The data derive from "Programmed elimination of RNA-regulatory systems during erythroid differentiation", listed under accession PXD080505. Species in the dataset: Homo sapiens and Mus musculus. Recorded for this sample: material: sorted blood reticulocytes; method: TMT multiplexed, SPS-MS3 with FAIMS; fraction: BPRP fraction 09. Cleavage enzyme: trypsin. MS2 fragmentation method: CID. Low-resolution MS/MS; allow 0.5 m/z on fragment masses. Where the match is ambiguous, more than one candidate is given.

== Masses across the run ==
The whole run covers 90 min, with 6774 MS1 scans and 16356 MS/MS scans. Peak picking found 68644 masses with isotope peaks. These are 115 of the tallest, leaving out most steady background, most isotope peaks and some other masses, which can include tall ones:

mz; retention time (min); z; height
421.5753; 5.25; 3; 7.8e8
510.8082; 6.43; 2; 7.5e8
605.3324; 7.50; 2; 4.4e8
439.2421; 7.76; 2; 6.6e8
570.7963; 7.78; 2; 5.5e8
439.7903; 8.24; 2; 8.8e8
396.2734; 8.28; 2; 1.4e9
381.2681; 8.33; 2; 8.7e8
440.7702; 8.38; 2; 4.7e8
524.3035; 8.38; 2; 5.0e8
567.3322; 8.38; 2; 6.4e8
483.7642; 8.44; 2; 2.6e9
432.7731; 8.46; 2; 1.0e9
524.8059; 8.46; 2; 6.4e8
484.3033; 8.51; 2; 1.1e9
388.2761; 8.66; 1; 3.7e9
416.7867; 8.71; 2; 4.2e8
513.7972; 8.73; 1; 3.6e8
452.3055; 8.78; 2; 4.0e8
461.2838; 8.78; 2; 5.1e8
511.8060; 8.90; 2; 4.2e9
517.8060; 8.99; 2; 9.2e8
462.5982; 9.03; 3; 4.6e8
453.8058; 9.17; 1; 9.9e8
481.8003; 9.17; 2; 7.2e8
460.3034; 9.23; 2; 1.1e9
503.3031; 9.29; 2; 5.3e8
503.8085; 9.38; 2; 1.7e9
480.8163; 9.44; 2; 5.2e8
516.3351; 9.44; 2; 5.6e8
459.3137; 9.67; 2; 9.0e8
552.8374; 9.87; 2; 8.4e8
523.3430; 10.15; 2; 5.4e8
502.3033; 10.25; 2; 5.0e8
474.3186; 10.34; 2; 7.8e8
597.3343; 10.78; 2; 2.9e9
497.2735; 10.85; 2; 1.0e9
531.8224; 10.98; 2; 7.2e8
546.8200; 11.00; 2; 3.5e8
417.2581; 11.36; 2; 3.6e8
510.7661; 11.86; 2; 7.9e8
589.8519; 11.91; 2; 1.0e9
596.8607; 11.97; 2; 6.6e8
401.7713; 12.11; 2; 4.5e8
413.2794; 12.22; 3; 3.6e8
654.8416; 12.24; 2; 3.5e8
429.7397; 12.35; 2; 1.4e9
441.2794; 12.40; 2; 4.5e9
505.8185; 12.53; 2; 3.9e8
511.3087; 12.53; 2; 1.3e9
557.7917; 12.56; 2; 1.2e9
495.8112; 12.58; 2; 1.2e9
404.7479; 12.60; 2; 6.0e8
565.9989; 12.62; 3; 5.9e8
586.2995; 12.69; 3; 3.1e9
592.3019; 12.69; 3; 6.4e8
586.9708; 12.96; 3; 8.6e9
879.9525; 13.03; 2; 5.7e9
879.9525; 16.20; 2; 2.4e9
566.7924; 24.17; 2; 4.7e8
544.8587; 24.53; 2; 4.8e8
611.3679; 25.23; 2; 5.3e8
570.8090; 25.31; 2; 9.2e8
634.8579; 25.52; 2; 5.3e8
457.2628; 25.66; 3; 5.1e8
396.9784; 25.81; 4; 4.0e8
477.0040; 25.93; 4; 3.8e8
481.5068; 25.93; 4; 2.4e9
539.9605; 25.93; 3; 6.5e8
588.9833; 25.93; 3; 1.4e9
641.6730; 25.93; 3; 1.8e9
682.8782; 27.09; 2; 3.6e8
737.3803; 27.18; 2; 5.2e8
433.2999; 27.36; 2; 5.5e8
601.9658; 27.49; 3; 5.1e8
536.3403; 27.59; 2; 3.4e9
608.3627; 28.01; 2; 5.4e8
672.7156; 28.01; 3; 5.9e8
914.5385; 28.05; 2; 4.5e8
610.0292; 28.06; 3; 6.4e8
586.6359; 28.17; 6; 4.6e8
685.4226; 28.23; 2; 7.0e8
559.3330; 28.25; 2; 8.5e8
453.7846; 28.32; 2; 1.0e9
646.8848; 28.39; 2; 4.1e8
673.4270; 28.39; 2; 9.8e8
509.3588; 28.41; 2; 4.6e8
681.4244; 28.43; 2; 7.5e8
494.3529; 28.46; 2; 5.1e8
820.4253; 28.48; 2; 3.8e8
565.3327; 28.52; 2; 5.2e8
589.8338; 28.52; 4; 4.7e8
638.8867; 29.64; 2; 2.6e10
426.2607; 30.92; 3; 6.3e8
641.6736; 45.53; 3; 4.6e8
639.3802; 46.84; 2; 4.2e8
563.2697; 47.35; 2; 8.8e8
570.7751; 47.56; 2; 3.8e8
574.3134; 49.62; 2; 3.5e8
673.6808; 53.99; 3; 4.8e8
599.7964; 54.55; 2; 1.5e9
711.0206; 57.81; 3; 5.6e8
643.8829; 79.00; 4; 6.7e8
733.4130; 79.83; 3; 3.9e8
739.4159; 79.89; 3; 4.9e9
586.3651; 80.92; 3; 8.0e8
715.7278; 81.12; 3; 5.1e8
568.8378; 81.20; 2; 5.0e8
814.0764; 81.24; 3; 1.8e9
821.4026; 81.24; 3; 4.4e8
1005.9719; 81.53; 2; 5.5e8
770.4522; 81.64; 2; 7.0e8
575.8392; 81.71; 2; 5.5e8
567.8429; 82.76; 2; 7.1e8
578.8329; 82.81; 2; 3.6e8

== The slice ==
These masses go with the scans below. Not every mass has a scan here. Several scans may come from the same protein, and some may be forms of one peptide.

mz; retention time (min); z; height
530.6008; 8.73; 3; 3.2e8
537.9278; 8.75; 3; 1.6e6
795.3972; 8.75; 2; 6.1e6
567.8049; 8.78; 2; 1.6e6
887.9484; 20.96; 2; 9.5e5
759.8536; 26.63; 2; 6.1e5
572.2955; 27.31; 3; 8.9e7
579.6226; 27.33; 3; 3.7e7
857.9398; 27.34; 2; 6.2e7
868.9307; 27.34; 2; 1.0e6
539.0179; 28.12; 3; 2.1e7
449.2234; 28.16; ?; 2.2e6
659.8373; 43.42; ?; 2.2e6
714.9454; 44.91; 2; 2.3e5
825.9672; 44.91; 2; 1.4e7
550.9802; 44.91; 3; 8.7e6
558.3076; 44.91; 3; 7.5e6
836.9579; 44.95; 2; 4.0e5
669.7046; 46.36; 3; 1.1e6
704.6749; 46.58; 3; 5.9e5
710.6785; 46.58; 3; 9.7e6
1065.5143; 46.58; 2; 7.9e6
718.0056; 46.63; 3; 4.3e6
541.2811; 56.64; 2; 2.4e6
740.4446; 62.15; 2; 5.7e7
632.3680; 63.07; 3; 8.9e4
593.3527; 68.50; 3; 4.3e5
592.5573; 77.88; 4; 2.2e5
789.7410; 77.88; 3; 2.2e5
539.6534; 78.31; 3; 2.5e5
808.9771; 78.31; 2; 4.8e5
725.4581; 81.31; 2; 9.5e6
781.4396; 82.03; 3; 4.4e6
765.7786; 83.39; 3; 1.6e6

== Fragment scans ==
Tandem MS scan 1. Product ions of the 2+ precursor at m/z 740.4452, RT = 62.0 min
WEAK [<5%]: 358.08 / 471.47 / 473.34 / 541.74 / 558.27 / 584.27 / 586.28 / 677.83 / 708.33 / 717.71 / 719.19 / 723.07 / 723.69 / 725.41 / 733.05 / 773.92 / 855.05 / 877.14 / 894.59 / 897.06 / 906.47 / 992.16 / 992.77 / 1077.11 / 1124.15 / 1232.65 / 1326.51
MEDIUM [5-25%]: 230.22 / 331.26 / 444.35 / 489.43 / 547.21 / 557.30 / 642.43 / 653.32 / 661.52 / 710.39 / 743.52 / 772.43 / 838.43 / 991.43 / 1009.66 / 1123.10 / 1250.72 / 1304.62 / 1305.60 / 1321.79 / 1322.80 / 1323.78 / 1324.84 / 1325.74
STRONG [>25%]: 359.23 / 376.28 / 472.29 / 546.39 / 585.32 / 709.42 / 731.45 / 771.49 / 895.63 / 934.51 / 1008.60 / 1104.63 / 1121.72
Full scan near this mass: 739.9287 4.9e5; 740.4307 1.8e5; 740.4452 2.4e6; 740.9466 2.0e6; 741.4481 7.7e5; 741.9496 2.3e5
Ions assigned:
376.28 → y1 +K(tmt)
489.43 → y2 +L
546.39 → y3 +G
709.42 → y4 +Y
838.43 → y5 +E
895.63 → y6 +G
1008.60 → y7 +L
1121.72 → y8 +L
359.23 → b1 +(tmt)-E
472.29 → b2 +L
585.32 → b3 +L
642.43 → b4 +G
771.49 → b5 +E
934.51 → b6 +Y
991.43 → b7 +G
1104.63 → b8 +L
331.26 → a1
444.35 → a2
557.30 → a3
743.52 → a5
906.47 → a6
731.45 → parent-H2O++
473.34 → b2 isotope
547.21 → y3 isotope
586.28 → b3 isotope
710.39 → y4 isotope
772.43 → b5 isotope
1009.66 → y7 isotope
Matches: {"(tmt)-ELLGEYGLK(tmt)": 0.99}

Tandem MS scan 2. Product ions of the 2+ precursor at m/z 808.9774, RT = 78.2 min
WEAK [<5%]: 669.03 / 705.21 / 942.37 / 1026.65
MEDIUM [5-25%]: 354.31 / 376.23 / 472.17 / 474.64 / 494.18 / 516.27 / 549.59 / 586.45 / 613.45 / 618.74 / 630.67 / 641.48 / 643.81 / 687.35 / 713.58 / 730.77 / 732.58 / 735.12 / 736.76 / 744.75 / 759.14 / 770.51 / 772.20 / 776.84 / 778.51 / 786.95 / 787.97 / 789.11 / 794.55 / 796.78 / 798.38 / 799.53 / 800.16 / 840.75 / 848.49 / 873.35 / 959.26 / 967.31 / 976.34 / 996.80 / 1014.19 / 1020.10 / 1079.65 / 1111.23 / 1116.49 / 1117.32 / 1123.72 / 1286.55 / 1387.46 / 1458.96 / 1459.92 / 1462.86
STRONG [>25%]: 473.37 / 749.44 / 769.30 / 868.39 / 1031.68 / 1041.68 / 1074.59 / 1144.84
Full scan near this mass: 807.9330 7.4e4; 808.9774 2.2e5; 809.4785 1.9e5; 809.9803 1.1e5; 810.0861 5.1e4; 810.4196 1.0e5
Ions assigned:
376.23 → y1 +K(tmt)
473.37 → y2 +P
586.45 → y3 +L
749.44 → y4 +Y
848.49 → y5 +V
976.34 → y6 +Q
1123.72 → y7 +F
1286.55 → y8 +Y
643.81 → y8++
494.18 → b2 +(tmt)-TY
641.48 → b3 +F
769.30 → b4 +Q
868.39 → b5 +V
1031.68 → b6 +Y
1144.84 → b7 +L
613.45 → a3
800.16 → parent-H2O++
Matches: {"(tmt)-TYFQVYLPK(tmt)": 0.99}

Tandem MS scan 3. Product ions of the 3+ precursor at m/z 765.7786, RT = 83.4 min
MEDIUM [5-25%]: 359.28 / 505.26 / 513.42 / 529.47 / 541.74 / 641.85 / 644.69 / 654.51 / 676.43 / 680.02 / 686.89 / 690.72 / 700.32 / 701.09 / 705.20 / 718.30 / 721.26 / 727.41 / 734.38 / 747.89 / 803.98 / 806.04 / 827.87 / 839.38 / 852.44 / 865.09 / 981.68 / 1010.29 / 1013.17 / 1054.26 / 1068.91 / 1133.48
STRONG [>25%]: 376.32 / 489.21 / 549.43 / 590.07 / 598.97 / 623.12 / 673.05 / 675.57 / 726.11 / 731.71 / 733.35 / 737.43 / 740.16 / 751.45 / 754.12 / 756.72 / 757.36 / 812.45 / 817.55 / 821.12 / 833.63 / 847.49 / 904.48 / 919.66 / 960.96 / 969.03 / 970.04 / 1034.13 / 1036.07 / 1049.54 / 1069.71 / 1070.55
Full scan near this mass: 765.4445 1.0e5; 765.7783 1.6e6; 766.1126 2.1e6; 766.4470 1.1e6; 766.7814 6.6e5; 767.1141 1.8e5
Ions assigned:
376.32 → y1 +K(tmt)
489.21 → y2 +L
833.63 → y14++
919.66 → y16++ +GD
969.03 → y17++ +V
644.69 → b11++
847.49 → b15++
904.48 → b16++ +L
960.96 → b17++ +L
529.47 → b9-H2O++
727.41 → b13-H2O++
359.28 → b1 or y1-NH3
Matches: {"(tmt)-EVGDGTTSVVIIAAELLK(tmt) + a sodium ion in place of a proton (+21.982 Da) (site open)": 0.20, "(tmt)-ENEELTEK(tmt)MK(tmt)K(tmt)": 0.10}
Another sequence also explains some of the peaks.

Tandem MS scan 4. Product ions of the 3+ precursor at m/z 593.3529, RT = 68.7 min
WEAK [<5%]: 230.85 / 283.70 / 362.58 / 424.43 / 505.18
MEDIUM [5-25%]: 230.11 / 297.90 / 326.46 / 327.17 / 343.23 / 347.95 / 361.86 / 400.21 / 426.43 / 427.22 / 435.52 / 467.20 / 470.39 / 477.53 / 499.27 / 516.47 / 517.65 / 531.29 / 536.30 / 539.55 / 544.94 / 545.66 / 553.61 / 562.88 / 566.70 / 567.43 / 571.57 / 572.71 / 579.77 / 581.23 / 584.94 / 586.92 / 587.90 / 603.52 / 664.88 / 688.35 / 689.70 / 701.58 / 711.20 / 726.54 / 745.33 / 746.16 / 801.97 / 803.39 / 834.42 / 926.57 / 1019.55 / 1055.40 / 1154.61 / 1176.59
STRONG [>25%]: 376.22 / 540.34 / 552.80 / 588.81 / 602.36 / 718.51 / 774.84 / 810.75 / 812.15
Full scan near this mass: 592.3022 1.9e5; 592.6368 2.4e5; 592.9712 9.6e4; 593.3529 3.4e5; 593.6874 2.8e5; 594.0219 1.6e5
Ions assigned:
376.22 → y1 +K(tmt)
505.18 → y2 +E
602.36 → y3 +P
477.53 → y6++ +ITD(na)
689.70 → y10++
718.51 → y11++ +G
343.23 → b1 +(tmt)-L
400.21 → b2 +G
499.27 → b3 +V
726.54 → b5 +QV
1176.59 → b9
588.81 → b9++
567.43 → y8-H2O++
579.77 → b9-H2O++
603.52 → y3 isotope
Matches: {"(tmt)-LGVQVVITDPEK(tmt) and a sodium ion in place of a proton (+21.982 Da), position not fixed by the fragments": 0.90}

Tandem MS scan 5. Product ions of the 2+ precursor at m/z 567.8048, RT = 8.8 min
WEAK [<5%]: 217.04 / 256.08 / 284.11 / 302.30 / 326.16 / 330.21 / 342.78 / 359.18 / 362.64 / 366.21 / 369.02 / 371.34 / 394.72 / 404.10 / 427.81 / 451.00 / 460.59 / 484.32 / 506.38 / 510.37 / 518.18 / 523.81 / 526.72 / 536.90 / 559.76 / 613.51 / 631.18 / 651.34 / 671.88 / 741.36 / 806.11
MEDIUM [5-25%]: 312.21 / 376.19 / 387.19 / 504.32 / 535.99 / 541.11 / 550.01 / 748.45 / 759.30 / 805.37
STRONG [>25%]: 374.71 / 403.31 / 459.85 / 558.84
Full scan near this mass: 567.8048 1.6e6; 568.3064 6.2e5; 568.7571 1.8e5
Ions assigned:
376.19 → y1 +K(tmt)
504.32 → y2 +Q
748.45 → y4 +PM(ox)
374.71 → y4++
805.37 → y5 +G
403.31 → y5++
459.85 → y6++ +L
387.19 → b4
631.18 → b6 +PM(ox)
759.30 → b7 +Q
312.21 → b3-H2O
741.36 → b7-H2O
558.84 → parent-H2O++
Matches: {"DTLGPM(ox)QK(tmt)": 0.99}

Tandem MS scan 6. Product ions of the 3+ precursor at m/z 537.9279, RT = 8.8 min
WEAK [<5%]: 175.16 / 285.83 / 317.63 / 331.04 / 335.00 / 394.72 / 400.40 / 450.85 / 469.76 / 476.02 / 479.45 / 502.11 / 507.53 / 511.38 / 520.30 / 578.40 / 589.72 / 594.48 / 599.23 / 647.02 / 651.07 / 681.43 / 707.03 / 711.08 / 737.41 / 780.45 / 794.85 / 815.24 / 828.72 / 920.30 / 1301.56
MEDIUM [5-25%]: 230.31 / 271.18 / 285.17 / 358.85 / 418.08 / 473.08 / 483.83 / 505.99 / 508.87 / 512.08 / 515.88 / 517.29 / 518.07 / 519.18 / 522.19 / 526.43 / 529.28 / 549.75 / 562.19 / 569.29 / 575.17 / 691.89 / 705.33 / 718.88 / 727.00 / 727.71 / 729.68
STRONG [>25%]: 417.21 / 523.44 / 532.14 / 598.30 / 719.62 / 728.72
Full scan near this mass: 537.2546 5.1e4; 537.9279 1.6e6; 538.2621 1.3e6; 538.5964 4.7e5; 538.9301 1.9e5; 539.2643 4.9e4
Ions assigned:
175.16 → y1 +R
417.21 → y4 +AGN
522.19 → y10++
331.04 → b1 +(tmt)-T
569.29 → b3 +TH
285.17 → b3++
483.83 → b6++ +FVE(na)
598.30 → b9++ +GGD
719.62 → b12++ +AGN
271.18 → y2-H2O
418.08 → y4 isotope
Matches: {"(tmt)-TTHFVEGGDAGNR + a sodium ion in place of a proton (+21.982 Da) (site open)": 0.90}

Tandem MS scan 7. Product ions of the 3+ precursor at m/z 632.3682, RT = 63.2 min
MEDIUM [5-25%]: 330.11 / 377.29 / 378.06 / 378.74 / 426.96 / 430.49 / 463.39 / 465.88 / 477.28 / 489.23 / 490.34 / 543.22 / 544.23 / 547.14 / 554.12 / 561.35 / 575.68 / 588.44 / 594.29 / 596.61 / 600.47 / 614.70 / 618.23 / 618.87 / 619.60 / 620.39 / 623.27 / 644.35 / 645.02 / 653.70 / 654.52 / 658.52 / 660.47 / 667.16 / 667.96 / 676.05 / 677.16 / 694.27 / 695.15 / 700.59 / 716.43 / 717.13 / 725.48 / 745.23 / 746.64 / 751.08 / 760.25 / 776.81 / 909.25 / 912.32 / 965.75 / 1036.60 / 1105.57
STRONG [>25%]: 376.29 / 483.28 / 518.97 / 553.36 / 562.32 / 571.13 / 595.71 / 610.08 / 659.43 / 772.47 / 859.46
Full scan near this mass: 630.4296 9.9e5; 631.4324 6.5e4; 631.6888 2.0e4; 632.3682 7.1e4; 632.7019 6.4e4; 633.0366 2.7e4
Ions assigned:
376.29 → y1 +K(tmt)
463.39 → y2 +S
659.43 → y4 +N(-nh3)V
772.47 → y5 +L
859.46 → y6 +S
430.49 → y6++
465.88 → y7++ +A
571.13 → y9++ +PL
619.60 → y10++ +P
561.35 → b3 +(tmt)-TET
483.28 → b7++
1036.60 → b8 +A
518.97 → b8++
618.87 → b10++ +SL
717.13 → b12++ +N(-nh3)V
1105.57 → b9-H2O
553.36 → b9-H2O++
610.08 → b10-H2O++
562.32 → y3 or b9++
658.52 → b11-H2O++ or b4
377.29 → y1 isotope
660.47 → y4 isotope
Matches: {"(tmt)-TETPPPLASLN(-nh3)VSK(tmt)": 0.70}

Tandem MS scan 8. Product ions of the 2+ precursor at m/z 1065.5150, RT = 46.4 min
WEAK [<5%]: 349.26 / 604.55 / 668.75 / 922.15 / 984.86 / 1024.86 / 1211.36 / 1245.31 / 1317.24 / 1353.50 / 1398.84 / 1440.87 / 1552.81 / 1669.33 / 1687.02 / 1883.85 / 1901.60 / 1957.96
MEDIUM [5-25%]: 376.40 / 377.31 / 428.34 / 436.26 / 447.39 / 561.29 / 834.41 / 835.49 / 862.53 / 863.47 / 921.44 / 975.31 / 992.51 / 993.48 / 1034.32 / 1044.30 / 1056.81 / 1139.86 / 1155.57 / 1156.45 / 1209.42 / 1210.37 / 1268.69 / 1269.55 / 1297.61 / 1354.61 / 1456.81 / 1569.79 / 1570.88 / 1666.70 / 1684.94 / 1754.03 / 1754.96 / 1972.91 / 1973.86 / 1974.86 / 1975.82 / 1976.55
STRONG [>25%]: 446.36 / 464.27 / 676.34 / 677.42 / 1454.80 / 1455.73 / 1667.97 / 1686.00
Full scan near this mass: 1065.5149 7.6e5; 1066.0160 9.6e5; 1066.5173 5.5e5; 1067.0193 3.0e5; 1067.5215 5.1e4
Ions assigned:
446.36 → y4
834.41 → y8
921.44 → y9 +S
992.51 → y10 +A
1155.57 → y11 +Y
1268.69 → y12 +L
1454.80 → y14 +GE
1754.03 → y17 +SPD
377.31 → b1 +(tmt)-F
464.27 → b2 +S
676.34 → b4 +PD
862.53 → b6 +GE
1209.42 → b9 +LYA
1353.50 → b11 +SG
1440.87 → b12 +S
1684.94 → b14 +ED
428.34 → y4-H2O
349.26 → a1
436.26 → a2
975.31 → b7 or y10-NH3
1569.79 → y15 or b13
1666.70 → y16 or b14-H2O
1056.81 → parent-H2O++
447.39 → y4 isotope
677.42 → b4 isotope
835.49 → y8 isotope
1269.55 → y12 isotope
Matches: {"(tmt)-FSPDGELYASGSEDGTLR": 0.99}

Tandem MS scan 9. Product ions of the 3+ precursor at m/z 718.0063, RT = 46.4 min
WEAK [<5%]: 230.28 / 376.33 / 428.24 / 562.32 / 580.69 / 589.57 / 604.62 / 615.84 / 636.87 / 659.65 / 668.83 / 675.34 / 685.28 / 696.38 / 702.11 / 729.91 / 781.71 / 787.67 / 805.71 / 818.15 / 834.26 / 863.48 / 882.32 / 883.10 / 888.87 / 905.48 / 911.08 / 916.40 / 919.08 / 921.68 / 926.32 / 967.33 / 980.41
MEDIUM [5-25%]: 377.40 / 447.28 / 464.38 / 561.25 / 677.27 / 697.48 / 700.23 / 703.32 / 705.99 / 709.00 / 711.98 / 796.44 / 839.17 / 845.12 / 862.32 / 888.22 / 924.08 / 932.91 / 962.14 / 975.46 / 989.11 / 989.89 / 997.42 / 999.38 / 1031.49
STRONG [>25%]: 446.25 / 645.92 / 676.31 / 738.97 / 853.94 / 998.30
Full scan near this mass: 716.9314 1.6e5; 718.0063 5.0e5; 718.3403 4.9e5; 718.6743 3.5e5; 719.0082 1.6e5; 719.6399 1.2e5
Ions assigned: none
Matches: unassigned

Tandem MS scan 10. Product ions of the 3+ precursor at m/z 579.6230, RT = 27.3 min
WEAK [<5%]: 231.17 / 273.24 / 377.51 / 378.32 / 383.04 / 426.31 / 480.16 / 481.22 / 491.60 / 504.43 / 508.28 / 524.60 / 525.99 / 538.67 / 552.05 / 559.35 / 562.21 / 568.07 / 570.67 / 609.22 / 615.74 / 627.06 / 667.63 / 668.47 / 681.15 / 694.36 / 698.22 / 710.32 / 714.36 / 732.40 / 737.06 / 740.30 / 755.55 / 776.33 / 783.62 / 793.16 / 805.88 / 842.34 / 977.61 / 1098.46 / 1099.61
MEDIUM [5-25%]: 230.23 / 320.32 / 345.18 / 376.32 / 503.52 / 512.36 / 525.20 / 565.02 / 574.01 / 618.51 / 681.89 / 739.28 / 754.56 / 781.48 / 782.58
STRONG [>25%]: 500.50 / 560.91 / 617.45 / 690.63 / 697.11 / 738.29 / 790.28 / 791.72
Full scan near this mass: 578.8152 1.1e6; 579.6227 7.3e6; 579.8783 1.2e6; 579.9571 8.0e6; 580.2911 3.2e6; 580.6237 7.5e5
Ions assigned:
376.32 → y1 +K(tmt)
617.45 → y3 +LQ
754.56 → y4 +D(na)
500.50 → y6++ +MN
565.02 → y7++ +E
697.11 → y9++ +YT
345.18 → b1 +(tmt)-D
609.22 → b3 +YT
738.29 → b4 +E
560.91 → b7++ +MND(na)
574.01 → parent-H2O+++
618.51 → y3 isotope
739.28 → b4 isotope
755.55 → y4 isotope
Matches: {"(tmt)-DYTEMNDLQK(tmt) with a sodium ion in place of a proton (+21.982 Da) (unlocalised)": 0.90}

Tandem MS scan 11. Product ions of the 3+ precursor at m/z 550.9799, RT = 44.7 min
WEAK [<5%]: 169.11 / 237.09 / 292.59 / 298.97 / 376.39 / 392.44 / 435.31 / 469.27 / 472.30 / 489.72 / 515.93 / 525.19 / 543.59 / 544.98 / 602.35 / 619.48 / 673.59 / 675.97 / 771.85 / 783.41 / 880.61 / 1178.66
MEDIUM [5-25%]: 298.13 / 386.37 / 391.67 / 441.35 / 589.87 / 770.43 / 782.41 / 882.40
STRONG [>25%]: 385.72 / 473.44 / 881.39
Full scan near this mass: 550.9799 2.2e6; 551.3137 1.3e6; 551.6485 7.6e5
Ions assigned:
376.39 → y1 +K(tmt)
473.44 → y2 +P
673.59 → y4 +AE
770.43 → y5 +P
385.72 → y5++
435.31 → y6++ +V
472.30 → b3 +(tmt)-AGN
782.41 → b5 +FY
391.67 → b5++
881.39 → b6 +V
441.35 → b6++
489.72 → b7++ +P
1178.66 → b9 +AE
589.87 → b9++
783.41 → b5 isotope
882.40 → b6 isotope
Matches: {"(tmt)-AGNFYVPAEPK(tmt)": 0.99}

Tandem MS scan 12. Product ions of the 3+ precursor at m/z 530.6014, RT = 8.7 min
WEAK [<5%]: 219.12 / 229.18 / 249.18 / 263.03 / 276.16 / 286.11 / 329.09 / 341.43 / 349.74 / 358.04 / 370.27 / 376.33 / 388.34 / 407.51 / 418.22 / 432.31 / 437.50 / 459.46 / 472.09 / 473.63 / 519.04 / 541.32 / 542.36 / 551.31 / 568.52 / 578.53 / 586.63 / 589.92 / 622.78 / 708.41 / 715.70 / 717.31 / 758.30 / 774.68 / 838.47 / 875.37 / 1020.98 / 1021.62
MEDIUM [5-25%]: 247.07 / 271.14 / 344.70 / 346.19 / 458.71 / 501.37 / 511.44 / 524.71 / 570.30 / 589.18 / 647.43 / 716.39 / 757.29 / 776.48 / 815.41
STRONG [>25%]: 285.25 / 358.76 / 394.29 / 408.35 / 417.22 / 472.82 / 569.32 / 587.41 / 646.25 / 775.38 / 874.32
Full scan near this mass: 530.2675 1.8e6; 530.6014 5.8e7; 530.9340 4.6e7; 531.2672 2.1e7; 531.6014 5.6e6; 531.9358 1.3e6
Compared with scan 6, the neutral mass is about 21.98 Da lighter. Recurring here: that scan's b3, b3++ and y4. Shifted by that mass, divided by the ion's charge: that scan's b6++ to 472.82, b9++ to 587.41, b12++ to 708.41, y10++ to 511.44.
Ions assigned:
346.19 → y3 +GNR
417.22 → y4 +A
589.18 → y6 +GD
646.25 → y7 +G
775.38 → y8 +E
874.32 → y9 +V
511.44 → y10++ +F
432.31 → b2 +(tmt)-TT
569.32 → b3 +H
285.25 → b3++
716.39 → b4 +F
358.76 → b4++
815.41 → b5 +V
408.35 → b5++
472.82 → b6++ +E
501.37 → b7++ +G
587.41 → b9++ +GD
622.78 → b10++ +A
708.41 → b12++ +GN
271.14 → y2-H2O
757.29 → y8-H2O
551.31 → b3-H2O
541.32 → a3
524.71 → parent-H2O+++
418.22 → y4 isotope
570.30 → b3 isotope
647.43 → y7 isotope
717.31 → b4 isotope
758.30 → y8-H2O isotope
776.48 → y8 isotope
875.37 → y9 isotope
Matches: {"(tmt)-TTHFVEGGDAGNR": 0.99}

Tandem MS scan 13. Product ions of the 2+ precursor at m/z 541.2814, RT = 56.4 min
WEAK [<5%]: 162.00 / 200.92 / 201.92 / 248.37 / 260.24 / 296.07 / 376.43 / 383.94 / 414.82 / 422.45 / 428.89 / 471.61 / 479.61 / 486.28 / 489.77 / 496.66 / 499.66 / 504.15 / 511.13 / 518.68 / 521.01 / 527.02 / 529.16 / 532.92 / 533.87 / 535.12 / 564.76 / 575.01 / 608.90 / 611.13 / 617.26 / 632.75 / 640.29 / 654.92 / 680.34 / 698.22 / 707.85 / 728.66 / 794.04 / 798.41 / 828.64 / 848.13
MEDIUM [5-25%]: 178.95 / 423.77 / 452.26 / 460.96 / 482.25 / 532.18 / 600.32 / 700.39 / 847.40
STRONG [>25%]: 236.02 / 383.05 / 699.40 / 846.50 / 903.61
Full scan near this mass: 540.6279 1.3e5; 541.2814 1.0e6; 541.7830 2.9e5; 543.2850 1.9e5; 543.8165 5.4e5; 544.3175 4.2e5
Ions assigned:
178.95 → y1 +C(cam)
236.02 → y2 +G
383.05 → y3 +F
482.25 → y4 +V
600.32 → b3 +(tmt)-LQE
699.40 → b4 +V
846.50 → b5 +F
903.61 → b6 +G
532.18 → parent-H2O++
383.94 → y3 isotope
700.39 → b4 isotope
847.40 → b5 isotope
Matches: {"(tmt)-LQEVFGC(cam)": 0.99}

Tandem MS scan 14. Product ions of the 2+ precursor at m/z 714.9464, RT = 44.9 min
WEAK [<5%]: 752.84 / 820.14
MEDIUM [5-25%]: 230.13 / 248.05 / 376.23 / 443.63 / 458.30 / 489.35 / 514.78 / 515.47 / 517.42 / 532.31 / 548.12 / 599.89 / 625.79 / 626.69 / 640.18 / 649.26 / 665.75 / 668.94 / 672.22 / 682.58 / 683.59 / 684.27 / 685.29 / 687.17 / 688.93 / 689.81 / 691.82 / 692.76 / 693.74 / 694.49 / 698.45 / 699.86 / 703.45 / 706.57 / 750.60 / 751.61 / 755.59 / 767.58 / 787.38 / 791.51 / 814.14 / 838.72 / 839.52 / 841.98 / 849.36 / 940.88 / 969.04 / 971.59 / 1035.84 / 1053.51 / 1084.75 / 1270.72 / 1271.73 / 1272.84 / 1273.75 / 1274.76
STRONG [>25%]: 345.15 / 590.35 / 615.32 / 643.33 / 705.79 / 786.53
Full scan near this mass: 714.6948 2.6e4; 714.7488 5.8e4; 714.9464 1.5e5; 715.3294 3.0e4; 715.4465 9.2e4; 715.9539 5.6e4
Ions assigned:
376.23 → y1 +K(tmt)
489.35 → y2 +L
590.35 → y3 +T
786.53 → y5 +PV
971.59 → y7 +GQ
1084.75 → y8 +L
345.15 → b1 +(tmt)-D
458.30 → b2 +L
643.33 → b4 +GQ
1053.51 → b8
615.32 → a4
705.79 → parent-H2O++
787.38 → y5 isotope
Matches: {"(tmt)-DLGQPVTLK(tmt)": 0.99}

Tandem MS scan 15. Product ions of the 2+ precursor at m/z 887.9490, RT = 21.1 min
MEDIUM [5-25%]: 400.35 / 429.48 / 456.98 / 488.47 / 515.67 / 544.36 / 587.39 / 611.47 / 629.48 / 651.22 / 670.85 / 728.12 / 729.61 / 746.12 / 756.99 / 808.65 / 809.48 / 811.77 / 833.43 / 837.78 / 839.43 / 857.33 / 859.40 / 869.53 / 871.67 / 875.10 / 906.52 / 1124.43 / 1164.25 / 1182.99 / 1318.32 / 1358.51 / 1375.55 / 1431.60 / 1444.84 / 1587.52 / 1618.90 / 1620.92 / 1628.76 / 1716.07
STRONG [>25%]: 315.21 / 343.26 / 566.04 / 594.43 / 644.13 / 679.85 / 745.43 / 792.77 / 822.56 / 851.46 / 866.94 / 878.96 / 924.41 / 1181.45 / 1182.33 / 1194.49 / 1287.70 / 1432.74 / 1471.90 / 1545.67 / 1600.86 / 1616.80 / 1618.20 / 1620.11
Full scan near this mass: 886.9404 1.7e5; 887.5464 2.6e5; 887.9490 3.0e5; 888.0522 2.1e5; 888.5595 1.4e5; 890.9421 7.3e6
Ions assigned: none
Matches: unassigned

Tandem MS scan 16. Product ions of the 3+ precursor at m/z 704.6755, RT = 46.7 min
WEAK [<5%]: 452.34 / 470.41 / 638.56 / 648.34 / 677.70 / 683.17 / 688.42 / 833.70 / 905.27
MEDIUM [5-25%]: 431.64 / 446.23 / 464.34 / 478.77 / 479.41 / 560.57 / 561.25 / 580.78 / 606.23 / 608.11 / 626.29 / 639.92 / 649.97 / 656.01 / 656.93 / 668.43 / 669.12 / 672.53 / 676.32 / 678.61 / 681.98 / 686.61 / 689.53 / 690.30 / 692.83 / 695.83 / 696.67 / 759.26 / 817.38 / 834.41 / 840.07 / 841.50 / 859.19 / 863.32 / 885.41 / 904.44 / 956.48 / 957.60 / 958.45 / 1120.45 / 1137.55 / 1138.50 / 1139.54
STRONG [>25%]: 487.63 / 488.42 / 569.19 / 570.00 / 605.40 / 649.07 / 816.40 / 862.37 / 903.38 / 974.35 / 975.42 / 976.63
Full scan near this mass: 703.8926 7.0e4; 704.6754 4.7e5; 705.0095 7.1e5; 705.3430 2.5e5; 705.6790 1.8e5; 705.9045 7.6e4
Against scan 8, this peptide measures about 18.01 Da lighter. Shared peaks include that scan's b2 and b4. Moved by the same mass: scan 8's y9 to 903.38, y10 to 974.35, y11 to 1137.55.
Ions assigned:
690.30 → y6
903.38 → y9 +S(-h2o)GS
452.34 → y9++
974.35 → y10 +A
487.63 → y10++
1137.55 → y11 +Y
569.19 → y11++
464.34 → b2 +(tmt)-FS
676.32 → b4 +PD
975.42 → b7 +GEL
1138.50 → b8 +Y
605.40 → b9++ +A
639.92 → b10++ +S(-h2o)
668.43 → b11++ +G
759.26 → y7-H2O
648.34 → a4
561.25 → y5 or b3
834.41 → y8 or a6
862.37 → b6 or b15++
904.44 → y9 isotope
1139.54 → b8 isotope
Matches: {"(tmt)-FSPDGELYAS(-h2o)GSEDGTLR": 0.55, "(tmt)-FSPDGELYASGS(-h2o)EDGTLR": 0.25, "(tmt)-FSPDGELYASGSE(-h2o)DGTLR": 0.05}
The site of the modification is ambiguous.

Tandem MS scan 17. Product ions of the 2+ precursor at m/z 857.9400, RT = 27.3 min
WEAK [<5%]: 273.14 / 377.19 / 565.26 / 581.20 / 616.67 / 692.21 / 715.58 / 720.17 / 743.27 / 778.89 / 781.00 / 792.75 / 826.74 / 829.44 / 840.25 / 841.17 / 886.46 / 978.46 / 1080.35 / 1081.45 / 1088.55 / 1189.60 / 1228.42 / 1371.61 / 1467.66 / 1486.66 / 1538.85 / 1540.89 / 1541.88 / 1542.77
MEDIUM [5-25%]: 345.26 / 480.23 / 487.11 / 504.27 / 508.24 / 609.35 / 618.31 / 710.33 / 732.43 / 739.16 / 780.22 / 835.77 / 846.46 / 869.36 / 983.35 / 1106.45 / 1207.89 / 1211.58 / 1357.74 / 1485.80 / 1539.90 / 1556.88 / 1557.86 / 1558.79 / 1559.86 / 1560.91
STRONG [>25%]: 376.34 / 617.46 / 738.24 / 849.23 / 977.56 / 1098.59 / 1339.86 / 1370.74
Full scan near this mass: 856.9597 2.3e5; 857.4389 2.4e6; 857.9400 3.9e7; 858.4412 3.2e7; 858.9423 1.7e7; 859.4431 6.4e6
Against scan 10, the neutral mass is about 21.98 Da lighter. The peaks in common include that scan's b1, b3, b4, y1 and y3. Moved by the same mass: that scan's y4 to 732.43.
Ions assigned:
376.34 → y1 +K(tmt)
504.27 → y2 +Q
617.46 → y3 +L
732.43 → y4 +D
846.46 → y5 +N
977.56 → y6 +M
1106.45 → y7 +E
1207.89 → y8 +T
1370.74 → y9 +Y
345.26 → b1 +(tmt)-D
508.24 → b2 +Y
609.35 → b3 +T
738.24 → b4 +E
869.36 → b5 +M
983.35 → b6 +N
1098.59 → b7 +D
1211.58 → b8 +L
1339.86 → b9 +Q
829.44 → y5-NH3
1088.55 → y7-H2O
1189.60 → y8-H2O
1080.35 → b7-H2O
480.23 → a2
581.20 → a3
710.33 → a4
849.23 → parent-H2O++
377.19 → y1 isotope
618.31 → y3 isotope
739.16 → b4 isotope
978.46 → y6 isotope
1371.61 → y9 isotope
Matches: {"(tmt)-DYTEMNDLQK(tmt)": 0.99}

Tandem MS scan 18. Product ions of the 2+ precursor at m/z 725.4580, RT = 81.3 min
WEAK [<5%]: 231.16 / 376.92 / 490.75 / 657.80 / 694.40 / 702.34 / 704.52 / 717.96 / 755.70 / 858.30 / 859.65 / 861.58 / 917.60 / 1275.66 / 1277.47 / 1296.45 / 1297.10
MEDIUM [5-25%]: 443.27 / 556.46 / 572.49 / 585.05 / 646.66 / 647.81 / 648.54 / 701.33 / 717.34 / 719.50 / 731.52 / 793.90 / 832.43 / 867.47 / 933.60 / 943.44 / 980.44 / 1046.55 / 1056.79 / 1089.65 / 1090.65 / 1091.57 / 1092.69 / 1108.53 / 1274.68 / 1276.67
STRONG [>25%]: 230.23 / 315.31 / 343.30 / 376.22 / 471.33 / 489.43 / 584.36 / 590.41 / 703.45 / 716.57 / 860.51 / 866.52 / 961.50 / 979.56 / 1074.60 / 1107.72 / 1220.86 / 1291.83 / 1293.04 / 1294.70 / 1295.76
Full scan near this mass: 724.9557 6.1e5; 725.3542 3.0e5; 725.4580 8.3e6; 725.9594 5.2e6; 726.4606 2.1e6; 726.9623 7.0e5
Ions assigned:
376.22 → y1 +K(tmt)
489.43 → y2 +L
590.41 → y3 +T
719.50 → y4 +E
866.52 → y5 +F
979.56 → y6 +L
1107.72 → y7 +Q
343.30 → b1 +(tmt)-L
471.33 → b2 +Q
584.36 → b3 +L
731.52 → b4 +F
860.51 → b5 +E
961.50 → b6 +T
1074.60 → b7 +L
572.49 → y3-H2O
1089.65 → y7-H2O
1090.65 → y7-NH3
315.31 → a1
443.27 → a2
556.46 → a3
832.43 → a5
933.60 → a6
1046.55 → a7
716.57 → parent-H2O++
861.58 → b5 isotope
867.47 → y5 isotope
980.44 → y6 isotope
1091.57 → y7-NH3 isotope
1108.53 → y7 isotope
Matches: {"(tmt)-LQLFETLK(tmt)": 0.99}

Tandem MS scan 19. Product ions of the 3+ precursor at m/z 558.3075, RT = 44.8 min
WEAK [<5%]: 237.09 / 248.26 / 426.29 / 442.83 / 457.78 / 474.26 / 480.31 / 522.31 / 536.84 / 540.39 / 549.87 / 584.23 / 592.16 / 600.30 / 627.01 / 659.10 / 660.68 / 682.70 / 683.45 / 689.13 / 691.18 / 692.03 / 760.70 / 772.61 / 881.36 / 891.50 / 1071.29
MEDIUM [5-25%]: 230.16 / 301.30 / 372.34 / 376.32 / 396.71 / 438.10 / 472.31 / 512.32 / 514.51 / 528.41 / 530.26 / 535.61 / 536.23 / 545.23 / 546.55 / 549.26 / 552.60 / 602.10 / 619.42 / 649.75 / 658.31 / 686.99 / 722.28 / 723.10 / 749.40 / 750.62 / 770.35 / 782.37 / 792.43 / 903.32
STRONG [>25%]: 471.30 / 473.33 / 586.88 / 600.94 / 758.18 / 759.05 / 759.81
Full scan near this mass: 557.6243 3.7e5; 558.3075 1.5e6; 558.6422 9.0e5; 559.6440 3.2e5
Compared with scan 11, this peptide measures about 21.98 Da heavier. Recurring here: scan 11's b5, y1 and y2. Shifted by that mass, divided by the ion's charge: scan 11's b9++ to 600.94, y5 to 792.43, y5++ to 396.71.
Ions assigned:
376.32 → y1 +K(tmt)
473.33 → y2 +P
792.43 → y5 +PAE(na)
396.71 → y5++
891.50 → y6 +V
658.31 → y9++ +NFY
686.99 → y10++ +G
301.30 → b1 +(tmt)-A
619.42 → b4 +GNF
782.37 → b5 +Y
600.94 → b9++
552.60 → parent-H2O+++
474.26 → y2 isotope
Matches: {"(tmt)-AGNFYVPAEPK(tmt) + a sodium ion in place of a proton (+21.982 Da) (site open)": 0.90}

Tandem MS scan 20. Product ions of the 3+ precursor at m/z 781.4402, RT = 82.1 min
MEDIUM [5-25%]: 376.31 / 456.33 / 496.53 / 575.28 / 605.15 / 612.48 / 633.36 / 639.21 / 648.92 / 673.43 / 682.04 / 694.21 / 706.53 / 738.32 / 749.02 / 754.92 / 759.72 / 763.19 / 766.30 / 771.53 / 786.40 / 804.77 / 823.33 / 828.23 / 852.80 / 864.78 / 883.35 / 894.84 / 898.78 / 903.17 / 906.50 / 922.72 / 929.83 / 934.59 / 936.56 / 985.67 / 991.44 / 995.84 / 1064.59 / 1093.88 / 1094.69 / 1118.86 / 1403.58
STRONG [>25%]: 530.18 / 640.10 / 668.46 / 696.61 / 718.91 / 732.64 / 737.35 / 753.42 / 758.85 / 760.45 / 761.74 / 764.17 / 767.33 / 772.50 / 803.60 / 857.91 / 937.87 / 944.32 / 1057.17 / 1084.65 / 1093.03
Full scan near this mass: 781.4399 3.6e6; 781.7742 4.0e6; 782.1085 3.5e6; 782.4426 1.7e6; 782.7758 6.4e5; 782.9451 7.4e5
Ions assigned: none
Matches: unidentified

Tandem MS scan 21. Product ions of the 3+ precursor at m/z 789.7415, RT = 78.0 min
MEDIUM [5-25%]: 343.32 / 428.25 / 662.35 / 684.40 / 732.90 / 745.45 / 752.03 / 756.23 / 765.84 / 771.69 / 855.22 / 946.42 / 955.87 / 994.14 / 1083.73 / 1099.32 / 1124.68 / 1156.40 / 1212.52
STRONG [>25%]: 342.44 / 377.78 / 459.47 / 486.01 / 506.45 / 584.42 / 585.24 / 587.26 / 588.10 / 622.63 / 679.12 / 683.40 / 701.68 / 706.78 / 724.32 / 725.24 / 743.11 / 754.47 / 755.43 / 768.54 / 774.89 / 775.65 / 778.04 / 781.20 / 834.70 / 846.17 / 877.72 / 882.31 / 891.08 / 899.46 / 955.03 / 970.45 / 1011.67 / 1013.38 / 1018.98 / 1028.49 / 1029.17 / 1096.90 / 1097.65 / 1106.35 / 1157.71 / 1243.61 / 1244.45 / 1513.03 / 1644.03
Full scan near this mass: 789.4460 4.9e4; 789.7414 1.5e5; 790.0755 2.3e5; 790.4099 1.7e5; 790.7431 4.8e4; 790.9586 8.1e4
Ions assigned:
587.26 → y4
724.32 → y5 +H
970.45 → y7 +DM
1099.32 → y8 +E
1156.40 → y9 +G
1243.61 → y10 +S
622.63 → y10++
679.12 → y11++ +L
743.11 → y12++ +E
1013.38 → y17++
584.42 → b3 +(tmt)-ILQ
683.40 → b4 +V
342.44 → b4++
754.47 → b5 +A
1011.67 → b7 +QE
1124.68 → b8 +L
891.08 → b14++
955.03 → b15++ +Q
1028.49 → b16++ +F
1096.90 → b17++ +H
428.25 → y6++ or a2
946.42 → b15-NH3++ or b15-H2O++
585.24 → b3 isotope
588.10 → y4 isotope
684.40 → b4 isotope
725.24 → y5 isotope
755.43 → b5 isotope
1244.45 → y10 isotope
Matches: {"(tmt)-ILQVAQELSGEDMHQFHR": 0.99}

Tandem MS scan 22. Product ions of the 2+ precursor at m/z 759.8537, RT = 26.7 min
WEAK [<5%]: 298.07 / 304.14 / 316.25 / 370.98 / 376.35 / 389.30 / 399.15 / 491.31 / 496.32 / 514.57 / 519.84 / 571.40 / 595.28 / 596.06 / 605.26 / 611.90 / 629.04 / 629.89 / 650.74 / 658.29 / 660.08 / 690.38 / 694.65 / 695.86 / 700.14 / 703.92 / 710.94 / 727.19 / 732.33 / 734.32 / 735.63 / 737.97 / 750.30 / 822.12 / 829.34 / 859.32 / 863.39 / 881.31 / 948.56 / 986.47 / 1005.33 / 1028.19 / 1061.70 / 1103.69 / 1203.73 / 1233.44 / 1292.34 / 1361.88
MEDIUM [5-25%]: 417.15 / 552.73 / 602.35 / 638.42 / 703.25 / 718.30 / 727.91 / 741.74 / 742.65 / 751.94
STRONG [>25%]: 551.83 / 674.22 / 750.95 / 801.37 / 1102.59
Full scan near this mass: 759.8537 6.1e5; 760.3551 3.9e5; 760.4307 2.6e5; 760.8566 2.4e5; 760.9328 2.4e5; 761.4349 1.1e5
Ions assigned:
376.35 → y1 +K(tmt)
491.31 → y2 +D
638.42 → y3 +M(ox)
801.37 → y4 +Y
948.56 → y5 +F
1005.33 → y6 +G
1102.59 → y7 +P
551.83 → y7++
602.35 → y8++ +T
660.08 → y9++ +D
703.25 → y10++ +S
417.15 → b4
571.40 → b6 +PG
718.30 → b7 +F
881.31 → b8 +Y
496.32 → b5-H2O
863.39 → b8-H2O
750.95 → parent-H2O++
1103.69 → y7 isotope
Matches: {"(ac)-ASDTPGFYM(ox)DK(tmt)": 0.99}

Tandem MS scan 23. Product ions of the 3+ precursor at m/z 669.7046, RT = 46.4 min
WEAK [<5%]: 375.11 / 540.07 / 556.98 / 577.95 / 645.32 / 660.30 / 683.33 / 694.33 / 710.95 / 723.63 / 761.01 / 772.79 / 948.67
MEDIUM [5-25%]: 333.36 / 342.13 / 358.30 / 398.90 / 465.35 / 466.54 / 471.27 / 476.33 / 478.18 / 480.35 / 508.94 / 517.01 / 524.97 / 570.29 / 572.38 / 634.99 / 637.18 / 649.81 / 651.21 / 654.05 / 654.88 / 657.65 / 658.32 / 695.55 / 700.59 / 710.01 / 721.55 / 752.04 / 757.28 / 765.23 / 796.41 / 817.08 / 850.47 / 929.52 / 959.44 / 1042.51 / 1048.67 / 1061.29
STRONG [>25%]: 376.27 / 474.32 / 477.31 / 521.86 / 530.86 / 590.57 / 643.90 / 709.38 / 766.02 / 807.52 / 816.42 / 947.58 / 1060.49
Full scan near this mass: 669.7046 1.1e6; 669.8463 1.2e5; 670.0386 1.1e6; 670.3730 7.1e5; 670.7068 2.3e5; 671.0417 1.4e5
Ions assigned:
376.27 → y1 +K(tmt)
477.31 → y2 +T
590.57 → y3 +L
721.55 → y4 +M
850.47 → y5 +E
947.58 → y6 +P
474.32 → y6++
1048.67 → y7 +T
524.97 → y7++
683.33 → b4
796.41 → b5 +L
398.90 → b5++
959.44 → b6 +Y
480.35 → b6++
1060.49 → b7 +T
530.86 → b7++
643.90 → b9++ +PE
709.38 → b10++ +M
766.02 → b11++ +L
816.42 → b12++ +T
358.30 → y1-H2O
572.38 → y3-H2O
465.35 → y6-H2O++
654.05 → y9-H2O++
1042.51 → b7-H2O
521.86 → b7-H2O++
634.99 → b9-H2O++
807.52 → b12-H2O++
757.28 → b11-H2O++ or b11-NH3++
478.18 → y2 isotope
948.67 → y6 isotope
1061.29 → b7 isotope
Matches: {"(tmt)-THNTLYTPEMLTK(tmt)": 0.99}

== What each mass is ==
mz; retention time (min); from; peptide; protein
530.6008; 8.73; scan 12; (tmt)-TTHFVEGGDAGNR; Rpl7
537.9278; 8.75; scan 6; (tmt)-TTHFVEGGDAGNR plus a sodium ion in place of a proton (+21.982 Da), site not determined; Rpl7
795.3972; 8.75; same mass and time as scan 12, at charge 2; (tmt)-TTHFVEGGDAGNR; Rpl7
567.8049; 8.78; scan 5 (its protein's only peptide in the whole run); DTLGPM(ox)QK(tmt); Eif3g (rests on one peptide)
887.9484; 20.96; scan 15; unlabelled; -
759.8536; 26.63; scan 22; (ac)-ASDTPGFYM(ox)DK(tmt); Eif2ak2
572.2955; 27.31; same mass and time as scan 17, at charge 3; (tmt)-DYTEMNDLQK(tmt); Gpx1
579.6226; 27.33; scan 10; (tmt)-DYTEMNDLQK(tmt) with a sodium ion in place of a proton (+21.982 Da); the site is not settled; Gpx1
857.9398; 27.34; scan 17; (tmt)-DYTEMNDLQK(tmt); Gpx1
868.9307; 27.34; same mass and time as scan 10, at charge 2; (tmt)-DYTEMNDLQK(tmt), carrying a sodium ion in place of a proton (+21.982 Da) at an undetermined site; Gpx1
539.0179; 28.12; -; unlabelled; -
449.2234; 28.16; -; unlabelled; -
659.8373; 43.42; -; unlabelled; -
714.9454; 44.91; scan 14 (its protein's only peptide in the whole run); (tmt)-DLGQPVTLK(tmt); Lipe (rests on one peptide)
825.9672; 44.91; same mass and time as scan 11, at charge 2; (tmt)-AGNFYVPAEPK(tmt); Rpl7
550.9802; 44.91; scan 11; (tmt)-AGNFYVPAEPK(tmt); Rpl7
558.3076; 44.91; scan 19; (tmt)-AGNFYVPAEPK(tmt), carrying a sodium ion in place of a proton (+21.982 Da) at an undetermined site; Rpl7
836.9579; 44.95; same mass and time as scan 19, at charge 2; (tmt)-AGNFYVPAEPK(tmt) with a sodium ion in place of a proton (+21.982 Da) (unlocalised); Rpl7
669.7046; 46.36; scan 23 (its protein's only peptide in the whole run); (tmt)-THNTLYTPEMLTK(tmt); Xpo5 (rests on one peptide)
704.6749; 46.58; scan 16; (tmt)-FSPDGELYAS(-h2o)GSEDGTLR (site uncertain); Strap
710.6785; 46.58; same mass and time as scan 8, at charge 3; (tmt)-FSPDGELYASGSEDGTLR; Strap
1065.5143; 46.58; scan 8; (tmt)-FSPDGELYASGSEDGTLR; Strap
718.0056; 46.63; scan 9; unlabelled; -
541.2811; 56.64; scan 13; (tmt)-LQEVFGC(cam); Rars1
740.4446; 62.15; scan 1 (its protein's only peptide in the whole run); (tmt)-ELLGEYGLK(tmt); Isg15 (rests on one peptide)
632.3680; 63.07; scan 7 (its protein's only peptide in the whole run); (tmt)-TETPPPLASLN(-nh3)VSK(tmt) (uncertain); Lsm12, if the peptide is right (rests on one peptide)
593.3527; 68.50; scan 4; (tmt)-LGVQVVITDPEK(tmt), carrying a sodium ion in place of a proton (+21.982 Da) at an undetermined site; Tcp1
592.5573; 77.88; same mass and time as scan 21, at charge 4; (tmt)-ILQVAQELSGEDMHQFHR; Tsnax
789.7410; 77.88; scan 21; (tmt)-ILQVAQELSGEDMHQFHR; Tsnax
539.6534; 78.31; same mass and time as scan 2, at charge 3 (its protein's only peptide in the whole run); (tmt)-TYFQVYLPK(tmt); Zfand1 (rests on one peptide)
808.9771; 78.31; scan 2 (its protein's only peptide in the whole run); (tmt)-TYFQVYLPK(tmt); Zfand1 (rests on one peptide)
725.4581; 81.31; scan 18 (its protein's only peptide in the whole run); (tmt)-LQLFETLK(tmt); Tars3 (rests on one peptide)
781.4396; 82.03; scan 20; unlabelled; -
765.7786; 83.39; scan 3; (tmt)-EVGDGTTSVVIIAAELLK(tmt), carrying a sodium ion in place of a proton (+21.982 Da) at an undetermined site (only a guess); Tcp1, if the peptide is right

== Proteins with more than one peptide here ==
- Scans 6, 11, 12 and 19: 2 peptides of Large ribosomal subunit protein uL30 (Rpl7, P14148). These scans cover residues 100-110 and 246-258 of its 270 residues.